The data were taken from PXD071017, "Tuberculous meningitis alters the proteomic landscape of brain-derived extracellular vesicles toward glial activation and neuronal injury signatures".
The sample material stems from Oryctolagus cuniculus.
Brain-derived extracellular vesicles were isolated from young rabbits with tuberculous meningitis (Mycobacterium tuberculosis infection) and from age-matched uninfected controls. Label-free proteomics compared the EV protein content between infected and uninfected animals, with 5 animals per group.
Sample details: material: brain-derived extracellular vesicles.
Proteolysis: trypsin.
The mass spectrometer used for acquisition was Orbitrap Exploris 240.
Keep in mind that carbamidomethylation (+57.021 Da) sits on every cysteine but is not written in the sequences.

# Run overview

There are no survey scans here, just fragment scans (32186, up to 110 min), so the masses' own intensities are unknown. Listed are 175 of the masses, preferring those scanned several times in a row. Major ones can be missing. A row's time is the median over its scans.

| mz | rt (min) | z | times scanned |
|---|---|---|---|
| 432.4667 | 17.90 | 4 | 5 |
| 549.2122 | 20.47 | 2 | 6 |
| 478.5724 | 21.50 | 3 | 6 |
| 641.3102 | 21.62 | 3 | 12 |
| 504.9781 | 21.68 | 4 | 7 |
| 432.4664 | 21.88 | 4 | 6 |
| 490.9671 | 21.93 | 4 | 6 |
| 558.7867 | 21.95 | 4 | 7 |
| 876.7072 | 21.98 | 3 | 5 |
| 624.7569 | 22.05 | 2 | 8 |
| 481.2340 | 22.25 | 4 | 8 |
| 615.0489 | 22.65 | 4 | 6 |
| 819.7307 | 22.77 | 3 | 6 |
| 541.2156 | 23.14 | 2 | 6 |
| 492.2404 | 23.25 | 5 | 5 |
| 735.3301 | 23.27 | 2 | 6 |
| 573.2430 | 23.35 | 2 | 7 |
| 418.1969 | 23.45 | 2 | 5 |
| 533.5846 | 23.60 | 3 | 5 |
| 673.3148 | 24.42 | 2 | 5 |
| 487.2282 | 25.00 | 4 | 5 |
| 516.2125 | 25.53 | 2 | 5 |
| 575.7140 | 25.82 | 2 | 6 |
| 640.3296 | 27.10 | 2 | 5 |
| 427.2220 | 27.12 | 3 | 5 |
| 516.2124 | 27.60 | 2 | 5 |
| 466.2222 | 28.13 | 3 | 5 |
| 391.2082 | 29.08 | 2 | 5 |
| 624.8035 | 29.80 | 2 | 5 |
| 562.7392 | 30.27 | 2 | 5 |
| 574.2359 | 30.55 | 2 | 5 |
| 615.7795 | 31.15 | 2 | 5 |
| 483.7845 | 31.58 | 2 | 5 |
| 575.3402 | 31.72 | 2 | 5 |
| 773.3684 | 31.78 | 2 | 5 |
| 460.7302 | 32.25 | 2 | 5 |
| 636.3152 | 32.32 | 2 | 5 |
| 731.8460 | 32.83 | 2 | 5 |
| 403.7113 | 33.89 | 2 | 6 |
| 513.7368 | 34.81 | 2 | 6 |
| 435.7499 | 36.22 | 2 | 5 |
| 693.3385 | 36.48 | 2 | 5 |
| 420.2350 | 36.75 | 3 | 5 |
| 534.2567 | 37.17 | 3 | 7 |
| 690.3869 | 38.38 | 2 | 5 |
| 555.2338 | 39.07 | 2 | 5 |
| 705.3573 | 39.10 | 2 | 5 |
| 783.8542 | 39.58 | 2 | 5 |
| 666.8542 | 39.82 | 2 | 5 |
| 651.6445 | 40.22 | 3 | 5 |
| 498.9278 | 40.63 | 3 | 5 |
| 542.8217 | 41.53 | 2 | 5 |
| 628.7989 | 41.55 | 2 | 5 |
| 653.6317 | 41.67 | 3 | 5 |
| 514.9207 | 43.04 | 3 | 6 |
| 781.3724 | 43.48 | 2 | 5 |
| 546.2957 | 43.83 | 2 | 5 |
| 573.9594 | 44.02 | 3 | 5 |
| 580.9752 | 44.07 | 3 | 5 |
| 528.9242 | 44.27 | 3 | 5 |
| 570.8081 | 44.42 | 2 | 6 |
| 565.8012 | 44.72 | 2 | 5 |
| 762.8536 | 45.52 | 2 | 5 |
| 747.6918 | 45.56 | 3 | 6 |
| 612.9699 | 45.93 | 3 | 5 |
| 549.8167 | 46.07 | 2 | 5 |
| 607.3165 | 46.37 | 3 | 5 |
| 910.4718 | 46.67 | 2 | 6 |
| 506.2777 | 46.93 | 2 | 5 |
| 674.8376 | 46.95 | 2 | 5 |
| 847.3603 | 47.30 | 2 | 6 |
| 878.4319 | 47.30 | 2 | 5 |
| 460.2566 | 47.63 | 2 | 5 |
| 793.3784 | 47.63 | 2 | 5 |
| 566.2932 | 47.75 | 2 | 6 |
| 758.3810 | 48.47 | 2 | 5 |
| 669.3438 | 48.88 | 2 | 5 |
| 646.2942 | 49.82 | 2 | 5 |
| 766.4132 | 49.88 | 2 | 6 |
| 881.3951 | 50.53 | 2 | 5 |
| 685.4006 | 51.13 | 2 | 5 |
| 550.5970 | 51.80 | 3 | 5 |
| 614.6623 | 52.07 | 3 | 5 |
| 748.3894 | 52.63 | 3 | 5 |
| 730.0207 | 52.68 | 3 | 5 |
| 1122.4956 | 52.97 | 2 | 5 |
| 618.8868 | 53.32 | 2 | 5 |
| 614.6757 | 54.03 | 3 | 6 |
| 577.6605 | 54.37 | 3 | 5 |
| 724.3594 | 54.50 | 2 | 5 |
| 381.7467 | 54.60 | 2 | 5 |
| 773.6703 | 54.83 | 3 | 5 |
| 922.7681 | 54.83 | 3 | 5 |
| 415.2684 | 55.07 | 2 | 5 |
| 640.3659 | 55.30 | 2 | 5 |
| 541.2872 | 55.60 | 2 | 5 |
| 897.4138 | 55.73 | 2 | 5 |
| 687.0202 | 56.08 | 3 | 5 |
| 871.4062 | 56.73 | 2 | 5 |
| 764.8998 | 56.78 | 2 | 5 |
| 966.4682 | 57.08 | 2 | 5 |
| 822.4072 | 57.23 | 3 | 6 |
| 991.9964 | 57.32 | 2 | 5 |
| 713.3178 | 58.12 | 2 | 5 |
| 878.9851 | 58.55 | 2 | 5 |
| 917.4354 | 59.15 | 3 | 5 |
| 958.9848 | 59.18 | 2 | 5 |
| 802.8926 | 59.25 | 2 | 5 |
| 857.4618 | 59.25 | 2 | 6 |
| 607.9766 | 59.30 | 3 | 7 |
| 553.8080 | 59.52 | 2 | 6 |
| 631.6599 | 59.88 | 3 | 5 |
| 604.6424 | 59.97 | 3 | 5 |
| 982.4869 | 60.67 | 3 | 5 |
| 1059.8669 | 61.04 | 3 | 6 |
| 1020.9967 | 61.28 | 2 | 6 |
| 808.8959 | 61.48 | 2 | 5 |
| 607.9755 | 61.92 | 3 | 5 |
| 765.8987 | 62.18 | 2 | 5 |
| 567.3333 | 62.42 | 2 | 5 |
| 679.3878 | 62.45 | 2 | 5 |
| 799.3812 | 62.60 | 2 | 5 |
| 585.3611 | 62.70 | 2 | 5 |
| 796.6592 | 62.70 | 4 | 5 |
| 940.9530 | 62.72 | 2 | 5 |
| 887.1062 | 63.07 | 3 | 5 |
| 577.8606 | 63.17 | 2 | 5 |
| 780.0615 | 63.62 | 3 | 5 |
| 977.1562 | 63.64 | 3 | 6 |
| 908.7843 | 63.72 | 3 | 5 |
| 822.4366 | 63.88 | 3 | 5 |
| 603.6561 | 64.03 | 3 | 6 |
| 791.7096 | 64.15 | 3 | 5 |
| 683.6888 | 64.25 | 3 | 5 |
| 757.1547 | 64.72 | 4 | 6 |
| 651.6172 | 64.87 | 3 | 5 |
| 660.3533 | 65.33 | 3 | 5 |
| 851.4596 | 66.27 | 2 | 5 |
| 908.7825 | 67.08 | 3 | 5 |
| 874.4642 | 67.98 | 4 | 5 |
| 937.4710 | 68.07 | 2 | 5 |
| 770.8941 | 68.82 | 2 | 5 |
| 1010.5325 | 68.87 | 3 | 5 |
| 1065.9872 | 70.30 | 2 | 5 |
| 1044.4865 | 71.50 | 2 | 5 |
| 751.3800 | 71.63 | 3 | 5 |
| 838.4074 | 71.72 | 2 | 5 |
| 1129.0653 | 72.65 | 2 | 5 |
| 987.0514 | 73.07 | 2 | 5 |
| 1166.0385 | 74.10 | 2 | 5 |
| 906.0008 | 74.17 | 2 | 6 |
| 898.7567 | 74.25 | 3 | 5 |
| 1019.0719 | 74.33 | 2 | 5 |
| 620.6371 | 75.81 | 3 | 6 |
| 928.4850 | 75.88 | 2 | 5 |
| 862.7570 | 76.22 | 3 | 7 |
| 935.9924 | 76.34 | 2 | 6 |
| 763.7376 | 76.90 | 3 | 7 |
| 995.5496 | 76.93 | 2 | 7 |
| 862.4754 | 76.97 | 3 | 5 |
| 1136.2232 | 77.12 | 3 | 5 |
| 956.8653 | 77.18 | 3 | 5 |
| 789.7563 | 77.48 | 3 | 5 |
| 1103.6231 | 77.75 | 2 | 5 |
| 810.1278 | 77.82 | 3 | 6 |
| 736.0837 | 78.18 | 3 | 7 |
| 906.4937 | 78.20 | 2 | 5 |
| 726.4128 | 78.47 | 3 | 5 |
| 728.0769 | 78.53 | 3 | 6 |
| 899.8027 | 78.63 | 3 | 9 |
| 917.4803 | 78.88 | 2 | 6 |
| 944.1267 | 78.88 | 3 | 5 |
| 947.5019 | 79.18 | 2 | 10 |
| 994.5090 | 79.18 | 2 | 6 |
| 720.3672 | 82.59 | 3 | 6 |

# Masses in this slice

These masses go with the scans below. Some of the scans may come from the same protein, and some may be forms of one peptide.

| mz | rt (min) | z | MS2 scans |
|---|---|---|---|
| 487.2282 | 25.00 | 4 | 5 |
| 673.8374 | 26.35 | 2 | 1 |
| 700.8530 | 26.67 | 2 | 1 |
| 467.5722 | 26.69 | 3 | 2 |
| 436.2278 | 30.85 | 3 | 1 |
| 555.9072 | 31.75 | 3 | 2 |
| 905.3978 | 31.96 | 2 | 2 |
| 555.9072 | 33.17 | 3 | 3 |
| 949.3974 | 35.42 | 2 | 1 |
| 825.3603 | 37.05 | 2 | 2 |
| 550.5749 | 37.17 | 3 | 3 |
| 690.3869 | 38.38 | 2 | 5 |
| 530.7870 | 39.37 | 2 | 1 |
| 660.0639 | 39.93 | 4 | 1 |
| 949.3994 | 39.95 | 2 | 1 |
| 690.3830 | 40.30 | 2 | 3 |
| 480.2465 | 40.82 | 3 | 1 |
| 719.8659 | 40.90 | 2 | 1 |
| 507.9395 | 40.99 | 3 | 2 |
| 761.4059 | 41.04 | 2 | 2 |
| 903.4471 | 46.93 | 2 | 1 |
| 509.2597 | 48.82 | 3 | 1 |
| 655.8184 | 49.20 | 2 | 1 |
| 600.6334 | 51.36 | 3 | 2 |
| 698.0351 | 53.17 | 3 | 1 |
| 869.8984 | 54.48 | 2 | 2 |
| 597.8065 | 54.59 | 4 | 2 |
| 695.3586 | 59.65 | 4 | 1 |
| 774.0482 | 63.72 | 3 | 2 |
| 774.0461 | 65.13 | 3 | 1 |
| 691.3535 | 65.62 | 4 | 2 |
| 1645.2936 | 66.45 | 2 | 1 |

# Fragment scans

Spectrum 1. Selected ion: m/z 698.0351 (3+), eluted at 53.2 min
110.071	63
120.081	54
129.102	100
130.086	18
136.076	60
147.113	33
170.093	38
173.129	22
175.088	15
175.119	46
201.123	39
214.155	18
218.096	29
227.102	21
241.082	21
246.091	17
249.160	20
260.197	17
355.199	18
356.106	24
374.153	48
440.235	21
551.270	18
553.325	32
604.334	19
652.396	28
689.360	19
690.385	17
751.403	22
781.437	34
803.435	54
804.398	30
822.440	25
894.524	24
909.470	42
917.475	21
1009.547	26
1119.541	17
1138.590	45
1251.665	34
Candidate sequences:
1. NMQIPEKLEDLEVIQHR - 0.99
Protein: Spectrin beta chain (SPTBN1, G1SN11)
Peaks accounted for: 110.071 H immonium | 175.119 y1 | 218.096 a2 | 227.102 internal-PE | 246.091 b2 | 355.199 internal-PEK | 374.153 b3 | 440.235 y3 | 553.325 y4 | 652.396 y5 | 690.385 y11(2+) | 781.437 y6 | 803.435 y13(2+) | 894.524 y7 | 1009.547 y8 | 1138.590 y9 | 1251.665 y10

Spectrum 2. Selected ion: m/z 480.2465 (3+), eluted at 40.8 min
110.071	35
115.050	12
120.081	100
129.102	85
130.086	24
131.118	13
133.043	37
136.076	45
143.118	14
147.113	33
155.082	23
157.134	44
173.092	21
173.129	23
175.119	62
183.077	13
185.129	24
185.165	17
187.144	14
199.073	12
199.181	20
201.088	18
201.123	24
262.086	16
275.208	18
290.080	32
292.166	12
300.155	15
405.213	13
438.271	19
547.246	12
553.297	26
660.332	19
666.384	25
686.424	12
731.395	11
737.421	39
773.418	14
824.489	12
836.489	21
Candidate sequences:
1. EALCEVALDYKK - 0.99
Protein: Spectrin beta chain (SPTBN1, G1SN11)
Peaks accounted for: 129.102 y1-H2O | 130.086 y1-NH3 | 133.043 C(cam) immonium | 136.076 Y immonium | 147.113 y1 | 173.092 a2 | 183.077 b2-H2O | 201.088 b2 | 275.208 y2 | 300.155 internal-EVA | 438.271 y3 | 553.297 y4 | 666.384 y5 | 737.421 y6 | 836.489 y7

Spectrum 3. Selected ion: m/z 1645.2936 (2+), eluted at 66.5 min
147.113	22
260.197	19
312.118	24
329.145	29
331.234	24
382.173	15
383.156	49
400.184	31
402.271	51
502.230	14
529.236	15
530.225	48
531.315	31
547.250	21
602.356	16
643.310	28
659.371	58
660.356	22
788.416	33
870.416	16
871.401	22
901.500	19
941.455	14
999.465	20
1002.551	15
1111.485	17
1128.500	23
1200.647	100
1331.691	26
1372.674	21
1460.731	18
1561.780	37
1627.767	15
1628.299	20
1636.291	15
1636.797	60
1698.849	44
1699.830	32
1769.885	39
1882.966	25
Candidate sequences:
1. QAEAFLNNQEYVLAHTEMPTTLEGAEAAIK - 0.90
Protein: Spectrin beta chain (SPTBN1, G1SN11)
Peaks accounted for: 147.113 y1 | 260.197 y2 | 312.118 b3-NH3 | 329.145 b3 | 331.234 y3 | 382.173 b4-H2O | 383.156 b4-NH3 | 400.184 b4 | 402.271 y4 | 529.236 b5-H2O | 530.225 b5-NH3 | 531.315 y5 | 547.250 b5 | 602.356 y6 | 643.310 b6-NH3 | 659.371 y7 | 788.416 y8 | 870.416 b8-H2O | 871.401 b8-NH3 | 901.500 y9 | 999.465 b9-NH3 | 1002.551 y10 | 1128.500 b10-NH3 | 1200.647 y12 | 1331.691 y13 | 1460.731 y14 | 1561.780 y15 | 1636.291 precursor-H2O(2+) | 1636.797 precursor-NH3(2+) | 1698.849 y16 | 1769.885 y17 | 1882.966 y18

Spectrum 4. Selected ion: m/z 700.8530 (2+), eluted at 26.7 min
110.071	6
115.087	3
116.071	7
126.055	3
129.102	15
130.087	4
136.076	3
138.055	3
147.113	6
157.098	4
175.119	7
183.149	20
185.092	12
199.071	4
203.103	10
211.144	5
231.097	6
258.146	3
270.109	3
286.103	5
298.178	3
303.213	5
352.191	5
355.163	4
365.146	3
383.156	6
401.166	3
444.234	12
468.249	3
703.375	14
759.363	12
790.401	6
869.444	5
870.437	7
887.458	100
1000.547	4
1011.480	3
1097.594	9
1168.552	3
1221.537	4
Candidate sequences:
1. ESSPIPSPTSDRK - 0.99
Protein: Spectrin beta chain (SPTBN1, G1SN11)
Peaks accounted for: 129.102 y1-H2O | 130.087 y1-NH3 | 147.113 y1 | 157.098 internal-SP-CO | 183.149 internal-PI-CO | 185.092 internal-SP | 199.071 b2-H2O | 211.144 internal-PI | 286.103 b3-H2O | 298.178 internal-SPI | 303.213 y2 | 352.191 y6(2+) | 383.156 b4-H2O | 401.166 b4 | 444.234 y8(2+) | 703.375 y6 | 790.401 y7 | 869.444 y8-H2O | 870.437 y8-NH3 | 887.458 y8 | 1000.547 y9 | 1097.594 y10

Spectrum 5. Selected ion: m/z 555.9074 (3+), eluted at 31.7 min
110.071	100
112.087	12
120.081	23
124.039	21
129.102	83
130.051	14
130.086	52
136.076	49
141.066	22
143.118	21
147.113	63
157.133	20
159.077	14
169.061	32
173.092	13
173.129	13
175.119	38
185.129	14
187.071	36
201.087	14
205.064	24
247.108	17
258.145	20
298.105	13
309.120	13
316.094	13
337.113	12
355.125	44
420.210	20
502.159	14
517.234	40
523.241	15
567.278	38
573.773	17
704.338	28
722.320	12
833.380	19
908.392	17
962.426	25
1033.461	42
Candidate sequences:
1. EGEGM[Oxidation]IAEEHFGSEK - 0.99
Protein: Spectrin beta chain (SPTBN1, G1SN11)
Peaks accounted for: 110.071 H immonium | 120.081 F immonium | 129.102 y1-H2O | 130.086 y1-NH3 | 147.113 y1 | 157.133 internal-IA-CO | 159.077 a2 | 169.061 b2-H2O | 173.092 y3-H2O(2+) | 185.129 internal-IA | 187.071 b2 | 201.087 internal-AE | 205.064 internal-GM[Oxidation] | 258.145 y2-H2O | 298.105 b3-H2O | 355.125 b4-H2O | 420.210 y4 | 502.159 b5-H2O | 517.234 y9(2+) | 567.278 y5 | 573.773 y10(2+) | 704.338 y6 | 833.380 y7 | 962.426 y8 | 1033.461 y9

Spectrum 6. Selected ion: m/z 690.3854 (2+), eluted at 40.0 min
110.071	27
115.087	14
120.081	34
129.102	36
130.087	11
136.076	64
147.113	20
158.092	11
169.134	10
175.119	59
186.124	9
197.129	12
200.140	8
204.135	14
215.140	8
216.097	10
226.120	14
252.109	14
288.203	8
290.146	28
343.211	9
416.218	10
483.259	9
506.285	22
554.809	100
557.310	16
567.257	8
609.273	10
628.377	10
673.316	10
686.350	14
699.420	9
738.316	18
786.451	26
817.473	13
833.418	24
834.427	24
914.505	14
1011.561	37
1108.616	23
Candidate sequences:
1. TGLPPQSAATLPAR - 0.98
Protein: Spectrin beta chain (SPTBN1, G1SN11)
Peaks accounted for: 158.092 y1-NH3 | 175.119 y1 | 343.211 y3 | 506.285 y10(2+) | 554.809 y11(2+) | 628.377 y6 | 699.420 y7 | 786.451 y8 | 914.505 y9 | 1011.561 y10 | 1108.616 y11

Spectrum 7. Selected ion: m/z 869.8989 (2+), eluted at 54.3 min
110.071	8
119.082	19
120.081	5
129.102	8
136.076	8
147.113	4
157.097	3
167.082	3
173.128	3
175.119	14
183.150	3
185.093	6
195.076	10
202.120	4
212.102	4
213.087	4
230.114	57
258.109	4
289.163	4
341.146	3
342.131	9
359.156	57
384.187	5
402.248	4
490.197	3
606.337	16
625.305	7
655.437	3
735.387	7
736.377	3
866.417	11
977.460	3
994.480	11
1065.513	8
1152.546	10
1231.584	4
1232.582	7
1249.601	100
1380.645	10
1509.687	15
Candidate sequences:
1. TQEMPSAQMEGFLNR - 0.99
Protein: Spectrin beta chain (SPTBN1, G1SN11)
Peaks accounted for: 120.081 F immonium | 157.097 internal-PS-CO | 167.082 internal-PS-H2O | 175.119 y1 | 185.093 internal-PS | 202.120 a2 | 212.102 b2-H2O | 213.087 b2-NH3 | 230.114 b2 | 258.109 internal-QE | 289.163 y2 | 341.146 b3-H2O | 342.131 b3-NH3 | 359.156 b3 | 384.187 internal-PSAQ | 402.248 y3 | 490.197 b4 | 606.337 y5 | 625.305 y11(2+) | 735.387 y6 | 866.417 y7 | 977.460 y8-NH3 | 994.480 y8 | 1065.513 y9 | 1152.546 y10 | 1231.584 y11-H2O | 1232.582 y11-NH3 | 1249.601 y11 | 1380.645 y12 | 1509.687 y13

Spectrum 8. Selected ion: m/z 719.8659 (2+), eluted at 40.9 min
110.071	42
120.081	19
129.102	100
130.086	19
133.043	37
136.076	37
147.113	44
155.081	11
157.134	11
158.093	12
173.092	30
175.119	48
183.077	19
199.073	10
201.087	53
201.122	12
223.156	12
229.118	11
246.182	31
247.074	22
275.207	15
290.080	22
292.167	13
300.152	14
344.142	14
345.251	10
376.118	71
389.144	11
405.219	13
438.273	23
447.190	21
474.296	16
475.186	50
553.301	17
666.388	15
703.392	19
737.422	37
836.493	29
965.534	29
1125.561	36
The same neutral mass as scan 2, in a different charge state and at about the same time. The peaks in common include that scan's b2, y1, y2, y3, y4, y5, y6 and y7.
Candidate sequences:
1. EALCEVALDYKK - 0.99
Protein: Spectrin beta chain (SPTBN1, G1SN11)
Peaks accounted for: 129.102 y1-H2O | 130.086 y1-NH3 | 133.043 C(cam) immonium | 136.076 Y immonium | 147.113 y1 | 173.092 a2 | 183.077 b2-H2O | 201.087 b2 | 275.207 y2 | 438.273 y3 | 553.301 y4 | 666.388 y5 | 737.422 y6 | 836.493 y7 | 965.534 y8 | 1125.561 y9

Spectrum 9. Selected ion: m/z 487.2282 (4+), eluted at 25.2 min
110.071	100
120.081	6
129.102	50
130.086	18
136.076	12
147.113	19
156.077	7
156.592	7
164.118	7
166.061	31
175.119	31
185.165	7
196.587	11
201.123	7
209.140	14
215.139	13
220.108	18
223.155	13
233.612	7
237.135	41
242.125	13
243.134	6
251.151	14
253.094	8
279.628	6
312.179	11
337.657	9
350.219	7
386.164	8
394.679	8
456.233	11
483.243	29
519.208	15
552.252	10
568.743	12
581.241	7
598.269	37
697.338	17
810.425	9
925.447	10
Candidate sequences:
1. VHLENM[Oxidation]GSHDIVDGNHR - 0.99
Protein: Spectrin beta chain (SPTBN1, G1SN11)
Peaks accounted for: 110.071 H immonium | 156.592 y2(2+) | 175.119 y1 | 209.140 a2 | 215.139 internal-LE-CO | 223.155 internal-HL-CO | 233.612 y4-NH3(2+) | 237.135 b2 | 242.125 y4(2+) | 243.134 internal-LE | 251.151 internal-HL | 253.094 internal-HD | 312.179 y2 | 350.219 b3 | 483.243 y4 | 568.743 b10(2+) | 581.241 y5-NH3 | 598.269 y5 | 697.338 y6 | 810.425 y7 | 925.447 y8

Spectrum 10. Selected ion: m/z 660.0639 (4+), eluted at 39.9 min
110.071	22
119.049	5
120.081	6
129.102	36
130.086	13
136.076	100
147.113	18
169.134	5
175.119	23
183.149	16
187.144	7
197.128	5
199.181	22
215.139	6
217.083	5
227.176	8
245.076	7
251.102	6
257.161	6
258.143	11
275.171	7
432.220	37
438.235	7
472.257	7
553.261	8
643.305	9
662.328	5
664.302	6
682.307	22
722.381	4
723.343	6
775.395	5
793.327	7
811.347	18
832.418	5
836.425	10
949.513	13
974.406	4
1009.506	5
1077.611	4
Candidate sequences:
1. LLTQHENIKN[Deamidated]EIDNYEEDYQK - 0.75
2. LLTQHENIKNEIDN[Deamidated]YEEDYQK - 0.15
Localization is not certain.
Protein: Spectrin beta chain (SPTBN1, G1SN11)
Fragments explained for the first candidate: 110.071 H immonium | 129.102 y1-H2O | 130.086 y1-NH3 | 136.076 Y immonium | 147.113 y1 | 187.144 internal-LT-CO | 197.128 internal-LT-H2O | 199.181 a2 | 215.139 internal-LT | 217.083 internal-N[Deamidated]E-CO | 227.176 b2 | 245.076 internal-N[Deamidated]E | 257.161 y2-H2O | 258.143 y2-NH3 | 275.171 y2 | 438.235 y3 | 553.261 y4 | 664.302 y5-H2O | 682.307 y5 | 722.381 b6 | 775.395 b13(2+) | 811.347 y6 | 832.418 b14(2+) | 836.425 b7 | 949.513 b8 | 974.406 y7 | 1077.611 b9

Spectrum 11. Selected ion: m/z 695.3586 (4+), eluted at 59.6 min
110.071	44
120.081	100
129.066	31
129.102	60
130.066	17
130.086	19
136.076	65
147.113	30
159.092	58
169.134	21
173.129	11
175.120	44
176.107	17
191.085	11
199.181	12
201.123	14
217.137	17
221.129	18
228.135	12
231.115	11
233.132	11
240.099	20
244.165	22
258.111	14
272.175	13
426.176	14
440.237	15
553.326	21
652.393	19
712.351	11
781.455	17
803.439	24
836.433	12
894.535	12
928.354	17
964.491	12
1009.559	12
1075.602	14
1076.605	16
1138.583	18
Compared with scan 1, this peptide measures about 686.32 Da heavier. Shared peaks include scan 1's y1, y3, y4, y5, y7, y8, y9 and y13(2+).
Candidate sequences:
1. EQWLNNM[Oxidation]QIPEKLEDLEVIQHR - 0.90
Protein: Spectrin beta chain (SPTBN1, G1SN11)
Peaks accounted for: 110.071 H immonium | 159.092 W immonium | 175.120 y1 | 240.099 b2-H2O | 258.111 b2 | 426.176 b3-H2O | 440.237 y3 | 553.326 y4 | 652.393 y5 | 712.351 internal-PEKLED | 803.439 y13(2+) | 894.535 y7 | 1009.559 y8 | 1138.583 y9

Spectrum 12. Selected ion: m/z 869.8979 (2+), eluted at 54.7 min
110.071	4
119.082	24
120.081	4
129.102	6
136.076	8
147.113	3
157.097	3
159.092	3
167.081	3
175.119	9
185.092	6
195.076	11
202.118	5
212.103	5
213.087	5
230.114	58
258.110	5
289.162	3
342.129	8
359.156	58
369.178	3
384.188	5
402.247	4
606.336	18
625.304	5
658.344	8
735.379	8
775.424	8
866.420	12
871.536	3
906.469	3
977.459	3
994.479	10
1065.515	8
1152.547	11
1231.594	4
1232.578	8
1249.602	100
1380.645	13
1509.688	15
Same precursor as scan 7 and at about the same time. Recurring here: that scan's y7, y8, y9, y10, y11, y11(2+), y12 and y13.
Candidate sequences:
1. TQEMPSAQMEGFLNR - 0.99
Protein: Spectrin beta chain (SPTBN1, G1SN11)
Peaks accounted for: 120.081 F immonium | 157.097 internal-PS-CO | 167.081 internal-PS-H2O | 175.119 y1 | 185.092 internal-PS | 202.118 a2 | 212.103 b2-H2O | 213.087 b2-NH3 | 230.114 b2 | 258.110 internal-QE | 289.162 y2 | 342.129 b3-NH3 | 359.156 b3 | 384.188 internal-PSAQ | 402.247 y3 | 606.336 y5 | 625.304 y11(2+) | 735.379 y6 | 866.420 y7 | 977.459 y8-NH3 | 994.479 y8 | 1065.515 y9 | 1152.547 y10 | 1231.594 y11-H2O | 1232.578 y11-NH3 | 1249.602 y11 | 1380.645 y12 | 1509.688 y13

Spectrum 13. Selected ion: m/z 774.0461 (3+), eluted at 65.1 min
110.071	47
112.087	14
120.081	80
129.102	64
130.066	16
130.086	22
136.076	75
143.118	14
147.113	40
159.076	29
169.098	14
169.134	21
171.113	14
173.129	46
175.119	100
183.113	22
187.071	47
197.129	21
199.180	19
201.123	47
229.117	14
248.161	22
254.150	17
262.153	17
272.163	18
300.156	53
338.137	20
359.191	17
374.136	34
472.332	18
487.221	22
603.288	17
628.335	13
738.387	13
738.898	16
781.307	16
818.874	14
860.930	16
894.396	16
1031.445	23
Candidate sequences:
1. DALLSALSIQNYHLECN[Deamidated]ETK - 0.85
Protein: Spectrin beta chain (SPTBN1, G1SN11)
Peaks accounted for: 110.071 H immonium | 129.102 y1-H2O | 130.086 y1-NH3 | 136.076 Y immonium | 147.113 y1 | 159.076 a2 | 187.071 b2 | 248.161 y2 | 272.163 a3 | 300.156 b3 | 359.191 y3-H2O | 781.307 y6 | 818.874 y13(2+) | 894.396 y7 | 1031.445 y8

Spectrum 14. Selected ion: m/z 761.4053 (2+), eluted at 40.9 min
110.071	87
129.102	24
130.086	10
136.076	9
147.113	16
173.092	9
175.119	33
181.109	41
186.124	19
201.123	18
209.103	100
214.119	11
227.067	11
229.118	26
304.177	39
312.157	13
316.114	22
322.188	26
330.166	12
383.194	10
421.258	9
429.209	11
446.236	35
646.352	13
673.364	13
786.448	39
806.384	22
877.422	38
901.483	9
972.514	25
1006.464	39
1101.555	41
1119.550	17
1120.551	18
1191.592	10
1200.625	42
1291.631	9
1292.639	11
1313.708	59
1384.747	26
Candidate sequences:
1. HALVEADIGIQAER - 0.99
Protein: Spectrin beta chain (SPTBN1, G1SN11)
Peaks accounted for: 110.071 H immonium | 175.119 y1 | 181.109 a2 | 209.103 b2 | 304.177 b3-H2O | 316.114 internal-EAD | 322.188 b3 | 421.258 b4 | 673.364 y6 | 786.448 y7 | 901.483 y8 | 972.514 y9 | 1101.555 y10 | 1200.625 y11 | 1313.708 y12 | 1384.747 y13
Looks chimeric with: VETALEACSLPSSR (2+), giving 229.118 b2 | 330.166 b3 | 446.236 y4 | 646.352 y6 | 806.384 y7 | 877.422 y8 | 1006.464 y9 | 1119.550 y10 | 1291.631 y12

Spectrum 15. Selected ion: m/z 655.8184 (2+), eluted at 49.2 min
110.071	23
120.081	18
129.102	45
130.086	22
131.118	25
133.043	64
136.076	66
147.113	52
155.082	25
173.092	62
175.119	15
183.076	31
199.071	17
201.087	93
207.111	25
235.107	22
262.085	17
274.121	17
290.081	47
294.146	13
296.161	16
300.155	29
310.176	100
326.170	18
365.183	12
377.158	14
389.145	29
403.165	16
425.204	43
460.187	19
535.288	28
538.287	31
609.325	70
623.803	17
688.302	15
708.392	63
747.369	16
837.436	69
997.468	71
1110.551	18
Relative to scan 8, the neutral mass is about 128.10 Da lighter. Shared peaks include that scan's b2 and y1. Moved by the same mass: that scan's y3 to 310.176 (y2 here), y4 to 425.204 (y3 here), y5 to 538.287 (y4 here), y6 to 609.325 (y5 here), y7 to 708.392 (y6 here).
Candidate sequences:
1. EALCEVALDYK - 0.99
Protein: Spectrin beta chain (SPTBN1, G1SN11)
Peaks accounted for: 129.102 y1-H2O | 130.086 y1-NH3 | 133.043 C(cam) immonium | 136.076 Y immonium | 147.113 y1 | 173.092 a2 | 183.076 b2-H2O | 201.087 b2 | 262.085 internal-CE-CO | 274.121 internal-LC | 290.081 internal-CE | 296.161 b3-H2O | 300.155 internal-EVA | 310.176 y2 | 403.165 internal-LCE | 425.204 y3 | 460.187 internal-CEVA | 538.287 y4 | 609.325 y5 | 708.392 y6 | 837.436 y7 | 997.468 y8 | 1110.551 y9

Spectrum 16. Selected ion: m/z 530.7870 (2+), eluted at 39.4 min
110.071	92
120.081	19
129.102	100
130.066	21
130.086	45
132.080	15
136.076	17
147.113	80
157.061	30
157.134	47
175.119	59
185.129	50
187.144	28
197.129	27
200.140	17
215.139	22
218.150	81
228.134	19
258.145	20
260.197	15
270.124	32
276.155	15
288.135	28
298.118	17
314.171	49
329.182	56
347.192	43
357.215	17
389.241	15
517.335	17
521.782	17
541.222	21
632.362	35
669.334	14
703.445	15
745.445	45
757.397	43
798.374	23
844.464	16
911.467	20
Candidate sequences:
1. EWLDKIEK - 0.99
Protein: Spectrin beta chain (SPTBN1, G1SN11)
Peaks accounted for: 129.102 y1-H2O | 130.086 y1-NH3 | 147.113 y1 | 258.145 y2-H2O | 276.155 y2 | 288.135 a2 | 298.118 b2-H2O | 357.215 internal-LDK | 389.241 y3 | 517.335 y4 | 521.782 precursor-H2O(2+) | 632.362 y5 | 745.445 y6

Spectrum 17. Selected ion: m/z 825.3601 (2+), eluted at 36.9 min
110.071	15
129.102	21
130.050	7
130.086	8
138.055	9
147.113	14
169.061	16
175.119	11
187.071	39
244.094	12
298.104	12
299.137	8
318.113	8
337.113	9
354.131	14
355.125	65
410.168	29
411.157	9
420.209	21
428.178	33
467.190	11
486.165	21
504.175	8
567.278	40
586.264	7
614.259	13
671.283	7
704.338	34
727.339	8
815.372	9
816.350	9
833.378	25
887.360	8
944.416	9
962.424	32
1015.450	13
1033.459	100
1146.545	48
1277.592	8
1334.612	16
Relative to scan 5, the neutral mass is about 15.99 Da lighter. Shared peaks include that scan's b2, y1, y4, y5, y6, y7, y8 and y9.
Candidate sequences:
1. EGEGMIAEEHFGSEK - 0.99
Protein: Spectrin beta chain (SPTBN1, G1SN11)
Peaks accounted for: 110.071 H immonium | 129.102 y1-H2O | 130.086 y1-NH3 | 147.113 y1 | 169.061 b2-H2O | 187.071 b2 | 244.094 internal-GEG | 298.104 b3-H2O | 318.113 internal-EGM | 355.125 b4-H2O | 420.209 y4 | 467.190 internal-AEEH | 486.165 b5-H2O | 504.175 b5 | 567.278 y5 | 704.338 y6 | 815.372 y7-H2O | 816.350 precursor-H2O(2+) | 833.378 y7 | 944.416 y8-H2O | 962.424 y8 | 1015.450 y9-H2O | 1033.459 y9 | 1146.545 y10 | 1277.592 y11 | 1334.612 y12

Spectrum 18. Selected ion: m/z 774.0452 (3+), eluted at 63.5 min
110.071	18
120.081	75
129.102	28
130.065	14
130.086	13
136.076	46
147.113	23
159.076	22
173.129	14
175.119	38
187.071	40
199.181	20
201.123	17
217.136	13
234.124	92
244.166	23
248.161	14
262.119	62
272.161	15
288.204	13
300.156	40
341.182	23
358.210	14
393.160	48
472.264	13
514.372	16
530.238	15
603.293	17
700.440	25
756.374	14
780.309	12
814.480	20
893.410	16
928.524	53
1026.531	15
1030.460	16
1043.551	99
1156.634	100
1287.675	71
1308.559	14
Same precursor as scan 13, but 2 min earlier. A modification may sit on another residue here, which would move the fragments between the two sites. Shared peaks include that scan's b2, b3, y1 and y2.
Candidate sequences:
1. DALLSALSIQN[Deamidated]YHLECNETK - 0.75
2. DALLSALSIQNYHLECNETK with an M+1 precursor - 0.10
The extra dalton could be deamidation or an isotope peak.
Protein: Spectrin beta chain (SPTBN1, G1SN11)
Fragments explained for the first candidate: 110.071 H immonium | 129.102 y1-H2O | 130.086 y1-NH3 | 136.076 Y immonium | 147.113 y1 | 159.076 a2 | 187.071 b2 | 248.161 y2 | 272.161 a3 | 300.156 b3 | 780.309 y6 | 893.410 y7 | 1030.460 y8 | 1308.559 y10

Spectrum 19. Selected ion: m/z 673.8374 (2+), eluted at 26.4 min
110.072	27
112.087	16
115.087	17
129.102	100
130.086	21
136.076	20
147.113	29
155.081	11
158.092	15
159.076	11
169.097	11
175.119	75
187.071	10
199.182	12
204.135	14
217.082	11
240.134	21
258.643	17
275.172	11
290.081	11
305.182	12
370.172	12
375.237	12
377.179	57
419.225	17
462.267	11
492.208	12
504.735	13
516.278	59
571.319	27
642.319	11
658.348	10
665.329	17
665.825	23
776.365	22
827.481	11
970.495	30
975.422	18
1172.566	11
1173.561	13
Candidate sequences:
1. RLVSDGNIN[Deamidated]SDR - 0.65
Protein: Spectrin beta chain (SPTBN1, G1SN11), if the peptide is right
Peaks accounted for: 112.087 R-NH3 immonium | 158.092 y1-NH3 | 175.119 y1 | 377.179 y3 | 419.225 b8-H2O(2+) | 492.208 y4 | 571.319 b5 | 665.329 precursor-NH3(2+) | 665.825 precursor-NH3(2+) 13C | 776.365 y7 | 970.495 b9 | 1172.566 b11 | 1173.561 y11-NH3

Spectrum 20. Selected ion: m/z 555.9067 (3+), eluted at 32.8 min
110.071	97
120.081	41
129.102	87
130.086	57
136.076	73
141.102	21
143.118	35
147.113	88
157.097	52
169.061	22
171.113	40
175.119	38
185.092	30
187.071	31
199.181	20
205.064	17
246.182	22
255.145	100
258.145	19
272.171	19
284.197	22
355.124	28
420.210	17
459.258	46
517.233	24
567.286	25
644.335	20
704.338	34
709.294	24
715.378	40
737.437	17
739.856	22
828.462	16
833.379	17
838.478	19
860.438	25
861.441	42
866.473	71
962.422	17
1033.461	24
Same precursor as scan 5. Recurring here: that scan's b2, y1, y4, y6, y7, y8, y9 and y9(2+).
Candidate sequences:
1. EGEGM[Oxidation]IAEEHFGSEK - 0.99
Protein: Spectrin beta chain (SPTBN1, G1SN11)
Peaks accounted for: 110.071 H immonium | 120.081 F immonium | 129.102 y1-H2O | 130.086 y1-NH3 | 147.113 y1 | 169.061 b2-H2O | 187.071 b2 | 258.145 y2-H2O | 355.124 b4-H2O | 420.210 y4 | 517.233 y9(2+) | 704.338 y6 | 833.379 y7 | 962.422 y8 | 1033.461 y9

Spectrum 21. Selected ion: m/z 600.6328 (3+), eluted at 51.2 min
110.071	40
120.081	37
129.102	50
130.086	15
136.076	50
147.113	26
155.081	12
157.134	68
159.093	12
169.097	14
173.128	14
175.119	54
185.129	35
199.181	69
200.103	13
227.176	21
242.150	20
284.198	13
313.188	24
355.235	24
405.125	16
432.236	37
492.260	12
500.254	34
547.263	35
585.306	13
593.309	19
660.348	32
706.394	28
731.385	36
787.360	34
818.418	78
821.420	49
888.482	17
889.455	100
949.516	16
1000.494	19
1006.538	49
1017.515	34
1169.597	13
Candidate sequences:
1. ILSSDDYGKDLTSVMR - 0.99
Protein: Spectrin beta chain (SPTBN1, G1SN11)
Peaks accounted for: 136.076 Y immonium | 175.119 y1 | 199.181 a2 | 227.176 b2 | 405.125 internal-SSDD | 492.260 y4 | 585.306 y10(2+) | 593.309 y5 | 706.394 y6 | 787.360 y14(2+) | 821.420 y7 | 949.516 y8 | 1006.538 y9 | 1169.597 y10

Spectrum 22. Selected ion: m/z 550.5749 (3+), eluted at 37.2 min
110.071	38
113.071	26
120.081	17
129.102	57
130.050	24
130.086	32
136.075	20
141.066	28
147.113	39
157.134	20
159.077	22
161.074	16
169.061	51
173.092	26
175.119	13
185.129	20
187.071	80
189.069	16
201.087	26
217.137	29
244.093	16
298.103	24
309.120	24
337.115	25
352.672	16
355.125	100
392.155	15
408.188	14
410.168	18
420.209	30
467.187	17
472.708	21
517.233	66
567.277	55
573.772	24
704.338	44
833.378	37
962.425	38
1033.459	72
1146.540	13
Same neutral mass as scan 17, in a different charge state and at about the same time. Shared peaks include that scan's y1, y4, y5, y6, y7, y8, y9 and y10.
Candidate sequences:
1. EGEGMIAEEHFGSEK - 0.99
Protein: Spectrin beta chain (SPTBN1, G1SN11)
Peaks accounted for: 110.071 H immonium | 120.081 F immonium | 129.102 y1-H2O | 130.086 y1-NH3 | 147.113 y1 | 157.134 internal-IA-CO | 159.077 a2 | 161.074 internal-GM-CO | 169.061 b2-H2O | 173.092 y3-H2O(2+) | 185.129 internal-IA | 187.071 b2 | 189.069 internal-GM | 201.087 internal-AE | 244.093 internal-GEG | 298.103 b3-H2O | 352.672 y6(2+) | 355.125 b4-H2O | 408.188 y7-H2O(2+) | 420.209 y4 | 467.187 internal-AEEH | 472.708 y8-H2O(2+) | 517.233 y9(2+) | 567.277 y5 | 573.772 y10(2+) | 704.338 y6 | 833.378 y7 | 962.425 y8 | 1033.459 y9 | 1146.540 y10

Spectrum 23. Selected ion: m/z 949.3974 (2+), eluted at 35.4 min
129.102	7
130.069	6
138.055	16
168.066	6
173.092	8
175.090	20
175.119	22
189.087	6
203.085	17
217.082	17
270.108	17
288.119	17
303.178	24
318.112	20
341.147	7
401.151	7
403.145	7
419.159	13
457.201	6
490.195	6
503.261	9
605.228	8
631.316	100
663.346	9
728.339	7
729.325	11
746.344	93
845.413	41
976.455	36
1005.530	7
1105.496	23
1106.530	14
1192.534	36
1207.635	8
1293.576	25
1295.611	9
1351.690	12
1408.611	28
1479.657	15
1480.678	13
Candidate sequences:
1. MADTADTSEMVN[Deamidated]GAAEQR - 0.99
Protein: Spectrin beta chain (SPTBN1, G1SN11)
Peaks accounted for: 173.092 internal-TA | 175.090 a2 | 175.119 y1 | 189.087 internal-TS | 203.085 b2 | 217.082 internal-DT | 270.108 internal-ADT-H2O | 288.119 internal-ADT | 303.178 y2 | 318.112 b3 | 401.151 b4-H2O | 403.145 internal-DTAD | 419.159 b4 | 490.195 b5 | 503.261 y4 | 605.228 b6 | 631.316 y6 | 728.339 y7-H2O | 729.325 y7-NH3 | 746.344 y7 | 845.413 y8 | 976.455 y9 | 1105.496 y10 | 1192.534 y11 | 1293.576 y12 | 1408.611 y13 | 1479.657 y14

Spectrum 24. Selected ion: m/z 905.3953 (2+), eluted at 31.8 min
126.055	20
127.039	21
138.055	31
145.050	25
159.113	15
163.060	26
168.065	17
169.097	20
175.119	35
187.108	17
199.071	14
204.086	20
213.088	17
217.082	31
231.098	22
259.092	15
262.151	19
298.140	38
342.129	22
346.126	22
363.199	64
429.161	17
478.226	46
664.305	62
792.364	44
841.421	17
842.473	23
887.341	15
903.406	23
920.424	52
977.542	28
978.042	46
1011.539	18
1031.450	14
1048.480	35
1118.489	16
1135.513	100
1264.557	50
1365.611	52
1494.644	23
Candidate sequences:
1. VSEETESQQQWDTSR - 0.99
Protein: Spectrin beta chain (SPTBN1, G1SN11)
Peaks accounted for: 159.113 a2 | 169.097 b2-H2O | 175.119 y1 | 187.108 b2 | 199.071 internal-SE-H2O | 213.088 internal-ET-H2O | 217.082 internal-SE | 231.098 internal-ET | 259.092 internal-EE | 262.151 y2 | 298.140 b3-H2O | 346.126 internal-SEE | 363.199 y3 | 478.226 y4 | 664.305 y5 | 792.364 y6 | 920.424 y7 | 1031.450 y8-NH3 | 1048.480 y8 | 1118.489 y9-NH3 | 1135.513 y9 | 1264.557 y10 | 1365.611 y11 | 1494.644 y12

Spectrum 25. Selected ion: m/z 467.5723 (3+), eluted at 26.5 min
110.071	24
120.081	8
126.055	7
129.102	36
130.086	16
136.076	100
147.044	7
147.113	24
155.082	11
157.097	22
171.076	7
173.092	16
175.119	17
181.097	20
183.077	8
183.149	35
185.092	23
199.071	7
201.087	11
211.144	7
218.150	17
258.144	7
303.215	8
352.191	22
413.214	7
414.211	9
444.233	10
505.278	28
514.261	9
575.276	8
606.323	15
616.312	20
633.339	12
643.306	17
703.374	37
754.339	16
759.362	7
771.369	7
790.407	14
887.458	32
Same neutral mass as scan 4, at another charge and at about the same time. Recurring here: scan 4's y1, y2, y6, y6(2+), y7, y8 and y8(2+).
Candidate sequences:
1. ESSPIPSPTSDRK - 0.99
Protein: Spectrin beta chain (SPTBN1, G1SN11)
Peaks accounted for: 129.102 y1-H2O | 130.086 y1-NH3 | 147.113 y1 | 199.071 b2-H2O | 303.215 y2 | 352.191 y6(2+) | 444.233 y8(2+) | 505.278 y4 | 606.323 y5 | 703.374 y6 | 790.407 y7 | 887.458 y8

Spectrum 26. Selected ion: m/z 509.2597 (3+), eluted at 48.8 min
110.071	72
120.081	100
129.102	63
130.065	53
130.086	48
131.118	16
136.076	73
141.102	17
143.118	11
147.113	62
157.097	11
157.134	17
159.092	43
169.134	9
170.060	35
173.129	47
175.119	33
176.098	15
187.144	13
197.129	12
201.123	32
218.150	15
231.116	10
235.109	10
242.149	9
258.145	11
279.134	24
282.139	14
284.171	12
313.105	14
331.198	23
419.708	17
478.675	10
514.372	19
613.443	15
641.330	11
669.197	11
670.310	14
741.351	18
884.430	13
Candidate sequences:
1. LQALDTGWN[Deamidated]ELHK - 0.70
Protein: Spectrin beta chain (SPTBN1, G1SN11), if the peptide is right
Peaks accounted for: 110.071 H immonium | 129.102 y1-H2O | 130.086 y1-NH3 | 147.113 y1 | 159.092 W immonium | 242.149 b2 | 284.171 y2 | 641.330 y5 | 884.430 y7

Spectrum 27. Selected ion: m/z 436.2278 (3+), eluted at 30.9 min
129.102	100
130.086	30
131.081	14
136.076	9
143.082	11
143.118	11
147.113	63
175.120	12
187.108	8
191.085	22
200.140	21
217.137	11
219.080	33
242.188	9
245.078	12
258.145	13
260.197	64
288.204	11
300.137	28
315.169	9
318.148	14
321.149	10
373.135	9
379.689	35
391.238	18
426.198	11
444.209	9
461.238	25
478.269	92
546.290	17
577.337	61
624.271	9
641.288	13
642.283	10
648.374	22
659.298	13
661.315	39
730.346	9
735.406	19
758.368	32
Candidate sequences:
1. AKDEQSAVSMLK - 0.99
Protein: Spectrin beta chain (SPTBN1, G1SN11)
Peaks accounted for: 129.102 y1-H2O | 130.086 y1-NH3 | 147.113 y1 | 187.108 internal-VS | 191.085 internal-SM-CO | 200.140 b2 | 219.080 internal-SM | 242.188 y2-H2O | 245.078 internal-DE | 258.145 internal-SAV | 260.197 y2 | 300.137 internal-VSM-H2O | 315.169 b3 | 318.148 internal-VSM | 321.149 b6-H2O(2+) | 373.135 internal-DEQ | 391.238 y3 | 426.198 b4-H2O | 444.209 b4 | 478.269 y4 | 577.337 y5 | 641.288 b6-H2O | 648.374 y6 | 659.298 b6 | 735.406 y7

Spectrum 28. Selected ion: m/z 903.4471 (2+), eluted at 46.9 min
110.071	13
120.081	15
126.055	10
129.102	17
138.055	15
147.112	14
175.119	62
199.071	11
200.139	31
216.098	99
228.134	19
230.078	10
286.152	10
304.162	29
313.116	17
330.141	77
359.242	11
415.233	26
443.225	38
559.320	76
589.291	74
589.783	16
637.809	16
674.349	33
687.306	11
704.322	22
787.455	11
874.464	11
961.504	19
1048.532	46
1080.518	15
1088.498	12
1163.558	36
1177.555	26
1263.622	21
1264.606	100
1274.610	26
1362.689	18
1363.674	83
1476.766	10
Candidate sequences:
1. SQNIVTDSSSLN[Deamidated]AEAIR - 0.99
Protein: Spectrin beta chain (SPTBN1, G1SN11)
Peaks accounted for: 175.119 y1 | 199.071 b2-NH3 | 200.139 internal-NI-CO | 216.098 b2 | 228.134 internal-NI | 313.116 b3-NH3 | 330.141 b3 | 359.242 y3 | 415.233 a4 | 443.225 b4 | 559.320 y5 | 674.349 y6 | 874.464 y8 | 961.504 y9 | 1048.532 y10 | 1163.558 y11 | 1264.606 y12 | 1363.674 y13 | 1476.766 y14

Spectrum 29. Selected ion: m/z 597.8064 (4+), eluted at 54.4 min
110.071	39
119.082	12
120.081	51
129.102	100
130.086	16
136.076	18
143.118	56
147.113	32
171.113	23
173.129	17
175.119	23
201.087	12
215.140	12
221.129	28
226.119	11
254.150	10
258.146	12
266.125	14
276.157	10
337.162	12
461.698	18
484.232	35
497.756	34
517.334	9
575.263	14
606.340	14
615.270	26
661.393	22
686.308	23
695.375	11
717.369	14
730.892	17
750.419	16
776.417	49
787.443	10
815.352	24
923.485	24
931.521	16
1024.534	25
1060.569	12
Against scan 16, this peptide measures about 1327.64 Da heavier. The peaks in common include that scan's y1, y2 and y4.
Candidate sequences:
1. HQAFMAELASNKEWLDKIEK - 0.99
Protein: Spectrin beta chain (SPTBN1, G1SN11)
Peaks accounted for: 110.071 H immonium | 120.081 F immonium | 129.102 y1-H2O | 130.086 y1-NH3 | 147.113 y1 | 201.087 internal-AE | 258.146 y2-H2O | 266.125 b2 | 276.157 y2 | 337.162 b3 | 484.232 b4 | 517.334 y4 | 615.270 b5 | 686.308 b6 | 695.375 y11(2+) | 730.892 y12(2+) | 815.352 b7 | 931.521 y7 | 1060.569 y8
Looks chimeric with: GITFDSGGISIK (2+), giving 171.113 b2 | 661.393 y7 | 776.417 y8 | 923.485 y9 | 1024.534 y10

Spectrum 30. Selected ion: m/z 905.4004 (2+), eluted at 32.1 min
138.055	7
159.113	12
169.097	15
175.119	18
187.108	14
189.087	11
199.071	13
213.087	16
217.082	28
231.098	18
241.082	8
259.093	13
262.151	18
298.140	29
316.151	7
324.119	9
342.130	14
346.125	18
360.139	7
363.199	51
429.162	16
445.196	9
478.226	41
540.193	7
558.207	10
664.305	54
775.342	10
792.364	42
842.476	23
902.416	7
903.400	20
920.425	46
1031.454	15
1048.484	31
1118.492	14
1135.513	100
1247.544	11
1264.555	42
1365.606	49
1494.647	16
The same precursor as scan 24 and at about the same time. Recurring here: scan 24's y5, y6, y7, y8, y9, y10, y11 and y12.
Candidate sequences:
1. VSEETESQQQWDTSR - 0.99
Protein: Spectrin beta chain (SPTBN1, G1SN11)
Peaks accounted for: 159.113 a2 | 169.097 b2-H2O | 175.119 y1 | 187.108 b2 | 189.087 internal-TS | 199.071 internal-SE-H2O | 213.087 internal-ET-H2O | 217.082 internal-SE | 231.098 internal-ET | 241.082 internal-EE-H2O | 259.093 internal-EE | 262.151 y2 | 298.140 b3-H2O | 316.151 b3 | 342.130 internal-EET-H2O | 346.125 internal-SEE | 360.139 internal-EET | 363.199 y3 | 445.196 b4 | 478.226 y4 | 664.305 y5 | 775.342 y6-NH3 | 792.364 y6 | 902.416 y7-H2O | 903.400 y7-NH3 | 920.425 y7 | 1031.454 y8-NH3 | 1048.484 y8 | 1118.492 y9-NH3 | 1135.513 y9 | 1264.555 y10 | 1365.606 y11 | 1494.647 y12

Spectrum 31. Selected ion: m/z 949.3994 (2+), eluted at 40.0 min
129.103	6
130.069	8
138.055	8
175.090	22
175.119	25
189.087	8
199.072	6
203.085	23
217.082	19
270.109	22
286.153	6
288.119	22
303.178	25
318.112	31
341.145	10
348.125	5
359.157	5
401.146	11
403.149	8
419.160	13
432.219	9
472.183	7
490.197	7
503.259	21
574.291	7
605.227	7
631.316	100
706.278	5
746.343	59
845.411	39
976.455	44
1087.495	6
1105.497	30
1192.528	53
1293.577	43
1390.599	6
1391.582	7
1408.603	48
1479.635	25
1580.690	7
Same precursor as scan 23, but 5 min later. The peaks in common include scan 23's y7, y8, y9, y10, y11, y12, y13 and y14.
Candidate sequences:
1. MADTADTSEMVN[Deamidated]GAAEQR - 0.99
Protein: Spectrin beta chain (SPTBN1, G1SN11)
Peaks accounted for: 175.090 a2 | 175.119 y1 | 189.087 internal-TS | 199.072 internal-DT-H2O | 203.085 b2 | 217.082 internal-DT | 270.109 internal-ADT-H2O | 286.153 y2-NH3 | 288.119 internal-ADT | 303.178 y2 | 318.112 b3 | 348.125 internal-SEM | 359.157 internal-ADTA | 401.146 b4-H2O | 403.149 internal-DTAD | 419.160 b4 | 432.219 y3 | 472.183 b5-H2O | 490.197 b5 | 503.259 y4 | 574.291 y5 | 605.227 b6 | 631.316 y6 | 706.278 b7 | 746.343 y7 | 845.411 y8 | 976.455 y9 | 1105.497 y10 | 1192.528 y11 | 1293.577 y12 | 1390.599 y13-H2O | 1391.582 y13-NH3 | 1408.603 y13 | 1479.635 y14 | 1580.690 y15

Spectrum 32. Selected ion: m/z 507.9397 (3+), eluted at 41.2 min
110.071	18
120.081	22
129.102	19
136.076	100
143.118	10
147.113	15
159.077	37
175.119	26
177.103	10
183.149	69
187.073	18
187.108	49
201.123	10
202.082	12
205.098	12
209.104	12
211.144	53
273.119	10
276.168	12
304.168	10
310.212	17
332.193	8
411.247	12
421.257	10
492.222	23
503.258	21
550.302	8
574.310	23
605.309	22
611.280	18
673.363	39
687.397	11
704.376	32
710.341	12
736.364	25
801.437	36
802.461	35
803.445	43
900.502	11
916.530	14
The same neutral mass as scan 14, at another charge and at about the same time. The peaks in common include that scan's b2, b4, y1 and y6.
Candidate sequences:
1. HALVEADIGIQAER - 0.99
Protein: Spectrin beta chain (SPTBN1, G1SN11)
Peaks accounted for: 110.071 H immonium | 175.119 y1 | 209.104 b2 | 421.257 b4 | 503.258 y4 | 550.302 b5 | 574.310 b11(2+) | 673.363 y6 | 736.364 b7
Looks chimeric with: DAYSGGAVNLYHVR (3+), giving 187.073 b2 | 411.247 y3 | 687.397 y5 | 801.437 y6 | 900.502 y7

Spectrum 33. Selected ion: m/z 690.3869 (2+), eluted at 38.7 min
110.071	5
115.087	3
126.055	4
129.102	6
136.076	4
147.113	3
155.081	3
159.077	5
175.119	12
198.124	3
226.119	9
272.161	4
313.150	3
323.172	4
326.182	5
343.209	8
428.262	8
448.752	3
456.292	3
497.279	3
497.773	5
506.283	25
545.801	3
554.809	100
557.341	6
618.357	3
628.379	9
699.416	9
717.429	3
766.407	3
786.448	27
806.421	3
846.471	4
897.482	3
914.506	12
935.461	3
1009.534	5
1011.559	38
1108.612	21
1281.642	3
Same precursor as scan 6. Shared peaks include scan 6's y6, y7, y8, y9, y10, y10(2+), y11 and y11(2+).
Candidate sequences:
1. TGLPPQSAATLPAR - 0.99
Protein: Spectrin beta chain (SPTBN1, G1SN11)
Peaks accounted for: 159.077 b2 | 175.119 y1 | 198.124 internal-PQ-CO | 226.119 internal-PQ | 272.161 b3 | 313.150 internal-PQS | 323.172 internal-PPQ | 326.182 y3-NH3 | 343.209 y3 | 448.752 y9-H2O(2+) | 456.292 y4 | 497.279 y10-H2O(2+) | 497.773 y10-NH3(2+) | 506.283 y10(2+) | 545.801 y11-H2O(2+) | 554.809 y11(2+) | 557.341 y5 | 628.379 y6 | 699.416 y7 | 786.448 y8 | 897.482 y9-NH3 | 914.506 y9 | 1011.559 y10 | 1108.612 y11

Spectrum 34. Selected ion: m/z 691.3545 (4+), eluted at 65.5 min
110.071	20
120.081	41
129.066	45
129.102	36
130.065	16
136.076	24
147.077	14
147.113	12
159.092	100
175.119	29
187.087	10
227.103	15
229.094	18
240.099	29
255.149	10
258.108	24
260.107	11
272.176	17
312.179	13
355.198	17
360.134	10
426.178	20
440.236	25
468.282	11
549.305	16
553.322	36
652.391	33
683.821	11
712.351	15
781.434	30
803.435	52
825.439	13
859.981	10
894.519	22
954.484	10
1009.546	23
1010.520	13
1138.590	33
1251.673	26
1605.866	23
Against scan 11, this peptide measures about 16.02 Da lighter. Recurring here: scan 11's y1, y3, y4, y5, y7, y8, y9 and y13(2+).
Candidate sequences:
1. EQWLNNMQIPEKLEDLEVIQHR - 0.99
Protein: Spectrin beta chain (SPTBN1, G1SN11)
Peaks accounted for: 110.071 H immonium | 159.092 W immonium | 175.119 y1 | 227.103 internal-PE | 229.094 internal-NN | 240.099 b2-H2O | 258.108 b2 | 260.107 internal-MQ | 312.179 y2 | 355.198 internal-PEK | 360.134 internal-NNM | 426.178 b3-H2O | 440.236 y3 | 468.282 internal-IPEK | 553.322 y4 | 652.391 y5 | 712.351 internal-PEKLED | 781.434 y6 | 803.435 y13(2+) | 859.981 y14(2+) | 894.519 y7 | 1009.546 y8 | 1138.590 y9 | 1251.673 y10 | 1605.866 y13

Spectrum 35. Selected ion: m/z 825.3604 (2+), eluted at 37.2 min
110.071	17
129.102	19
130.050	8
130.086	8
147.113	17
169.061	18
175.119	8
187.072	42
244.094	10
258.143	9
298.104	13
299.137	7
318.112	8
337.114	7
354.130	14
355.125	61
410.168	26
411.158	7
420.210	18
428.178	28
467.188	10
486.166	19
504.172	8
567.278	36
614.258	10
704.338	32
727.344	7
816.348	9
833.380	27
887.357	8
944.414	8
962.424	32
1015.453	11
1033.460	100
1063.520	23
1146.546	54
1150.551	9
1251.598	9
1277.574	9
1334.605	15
The same precursor as scan 17 and at about the same time. Shared peaks include that scan's y5, y6, y7, y8, y9, y10, y11 and y12.
Candidate sequences:
1. EGEGMIAEEHFGSEK - 0.99
Protein: Spectrin beta chain (SPTBN1, G1SN11)
Peaks accounted for: 110.071 H immonium | 129.102 y1-H2O | 130.086 y1-NH3 | 147.113 y1 | 169.061 b2-H2O | 187.072 b2 | 244.094 internal-GEG | 258.143 y2-H2O | 298.104 b3-H2O | 318.112 internal-EGM | 355.125 b4-H2O | 420.210 y4 | 467.188 internal-AEEH | 486.166 b5-H2O | 504.172 b5 | 567.278 y5 | 704.338 y6 | 816.348 precursor-H2O(2+) | 833.380 y7 | 944.414 y8-H2O | 962.424 y8 | 1015.453 y9-H2O | 1033.460 y9 | 1146.546 y10 | 1277.574 y11 | 1334.605 y12

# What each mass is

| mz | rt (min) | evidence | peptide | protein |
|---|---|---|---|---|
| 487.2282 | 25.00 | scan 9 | VHLENM[Oxidation]GSHDIVDGNHR | SPTBN1 |
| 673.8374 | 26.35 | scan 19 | RLVSDGNIN[Deamidated]SDR (uncertain) | SPTBN1, if the peptide is right |
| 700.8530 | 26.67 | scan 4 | ESSPIPSPTSDRK | SPTBN1 |
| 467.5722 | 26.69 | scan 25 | ESSPIPSPTSDRK | SPTBN1 |
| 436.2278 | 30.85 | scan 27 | AKDEQSAVSMLK | SPTBN1 |
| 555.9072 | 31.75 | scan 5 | EGEGM[Oxidation]IAEEHFGSEK | SPTBN1 |
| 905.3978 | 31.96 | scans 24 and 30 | VSEETESQQQWDTSR | SPTBN1 |
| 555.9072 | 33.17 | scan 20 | EGEGM[Oxidation]IAEEHFGSEK | SPTBN1 |
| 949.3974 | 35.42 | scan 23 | MADTADTSEMVN[Deamidated]GAAEQR | SPTBN1 |
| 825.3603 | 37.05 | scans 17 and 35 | EGEGMIAEEHFGSEK | SPTBN1 |
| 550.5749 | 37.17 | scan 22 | EGEGMIAEEHFGSEK | SPTBN1 |
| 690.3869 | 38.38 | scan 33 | TGLPPQSAATLPAR | SPTBN1 |
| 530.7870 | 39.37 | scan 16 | EWLDKIEK | SPTBN1 |
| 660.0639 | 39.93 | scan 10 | LLTQHENIKN[Deamidated]EIDNYEEDYQK (site uncertain) | SPTBN1 |
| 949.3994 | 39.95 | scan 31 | MADTADTSEMVN[Deamidated]GAAEQR | SPTBN1 |
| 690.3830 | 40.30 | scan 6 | TGLPPQSAATLPAR | SPTBN1 |
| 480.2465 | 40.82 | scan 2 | EALCEVALDYKK | SPTBN1 |
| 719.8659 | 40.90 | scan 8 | EALCEVALDYKK | SPTBN1 |
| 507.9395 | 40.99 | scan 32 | HALVEADIGIQAER | SPTBN1 |
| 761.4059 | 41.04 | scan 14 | HALVEADIGIQAER | SPTBN1 |
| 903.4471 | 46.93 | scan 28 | SQNIVTDSSSLN[Deamidated]AEAIR | SPTBN1 |
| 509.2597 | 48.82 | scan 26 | LQALDTGWN[Deamidated]ELHK (uncertain) | SPTBN1, if the peptide is right |
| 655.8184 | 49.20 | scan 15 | EALCEVALDYK | SPTBN1 |
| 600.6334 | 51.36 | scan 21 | ILSSDDYGKDLTSVMR | SPTBN1 |
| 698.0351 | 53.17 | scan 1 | NMQIPEKLEDLEVIQHR | SPTBN1 |
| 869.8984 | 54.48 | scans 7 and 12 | TQEMPSAQMEGFLNR | SPTBN1 |
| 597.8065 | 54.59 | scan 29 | HQAFMAELASNKEWLDKIEK | SPTBN1 |
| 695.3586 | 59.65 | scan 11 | EQWLNNM[Oxidation]QIPEKLEDLEVIQHR | SPTBN1 |
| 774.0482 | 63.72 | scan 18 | DALLSALSIQN[Deamidated]YHLECNETK (uncertain) | SPTBN1 |
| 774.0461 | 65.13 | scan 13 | DALLSALSIQNYHLECN[Deamidated]ETK | SPTBN1 |
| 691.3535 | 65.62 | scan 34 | EQWLNNMQIPEKLEDLEVIQHR | SPTBN1 |
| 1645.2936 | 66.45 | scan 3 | QAEAFLNNQEYVLAHTEMPTTLEGAEAAIK | SPTBN1 |

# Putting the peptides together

- Scans 1, 2, 3, 4, 5, 6, 7, 8, 9, 10, 11, 12, 13, 14, 15, 16, 17, 18, 20, 21, 22, 23, 24, 25, 27, 28, 29, 30, 31, 32, 33, 34 and 35: 20 peptides of Spectrin beta chain (SPTBN1, G1SN11). These scans cover residues 128-144, 570-583, 660-675, 700-714, 869-890, 949-968, 1100-1120, 1180-1209, 1316-1335, 1548-1564, 1621-1632, 1902-1916, 1934-1951, 1956-1968, 1971-1999 and 2052-2063 of its 2156 residues. Scans 19 and 26 may belong here too.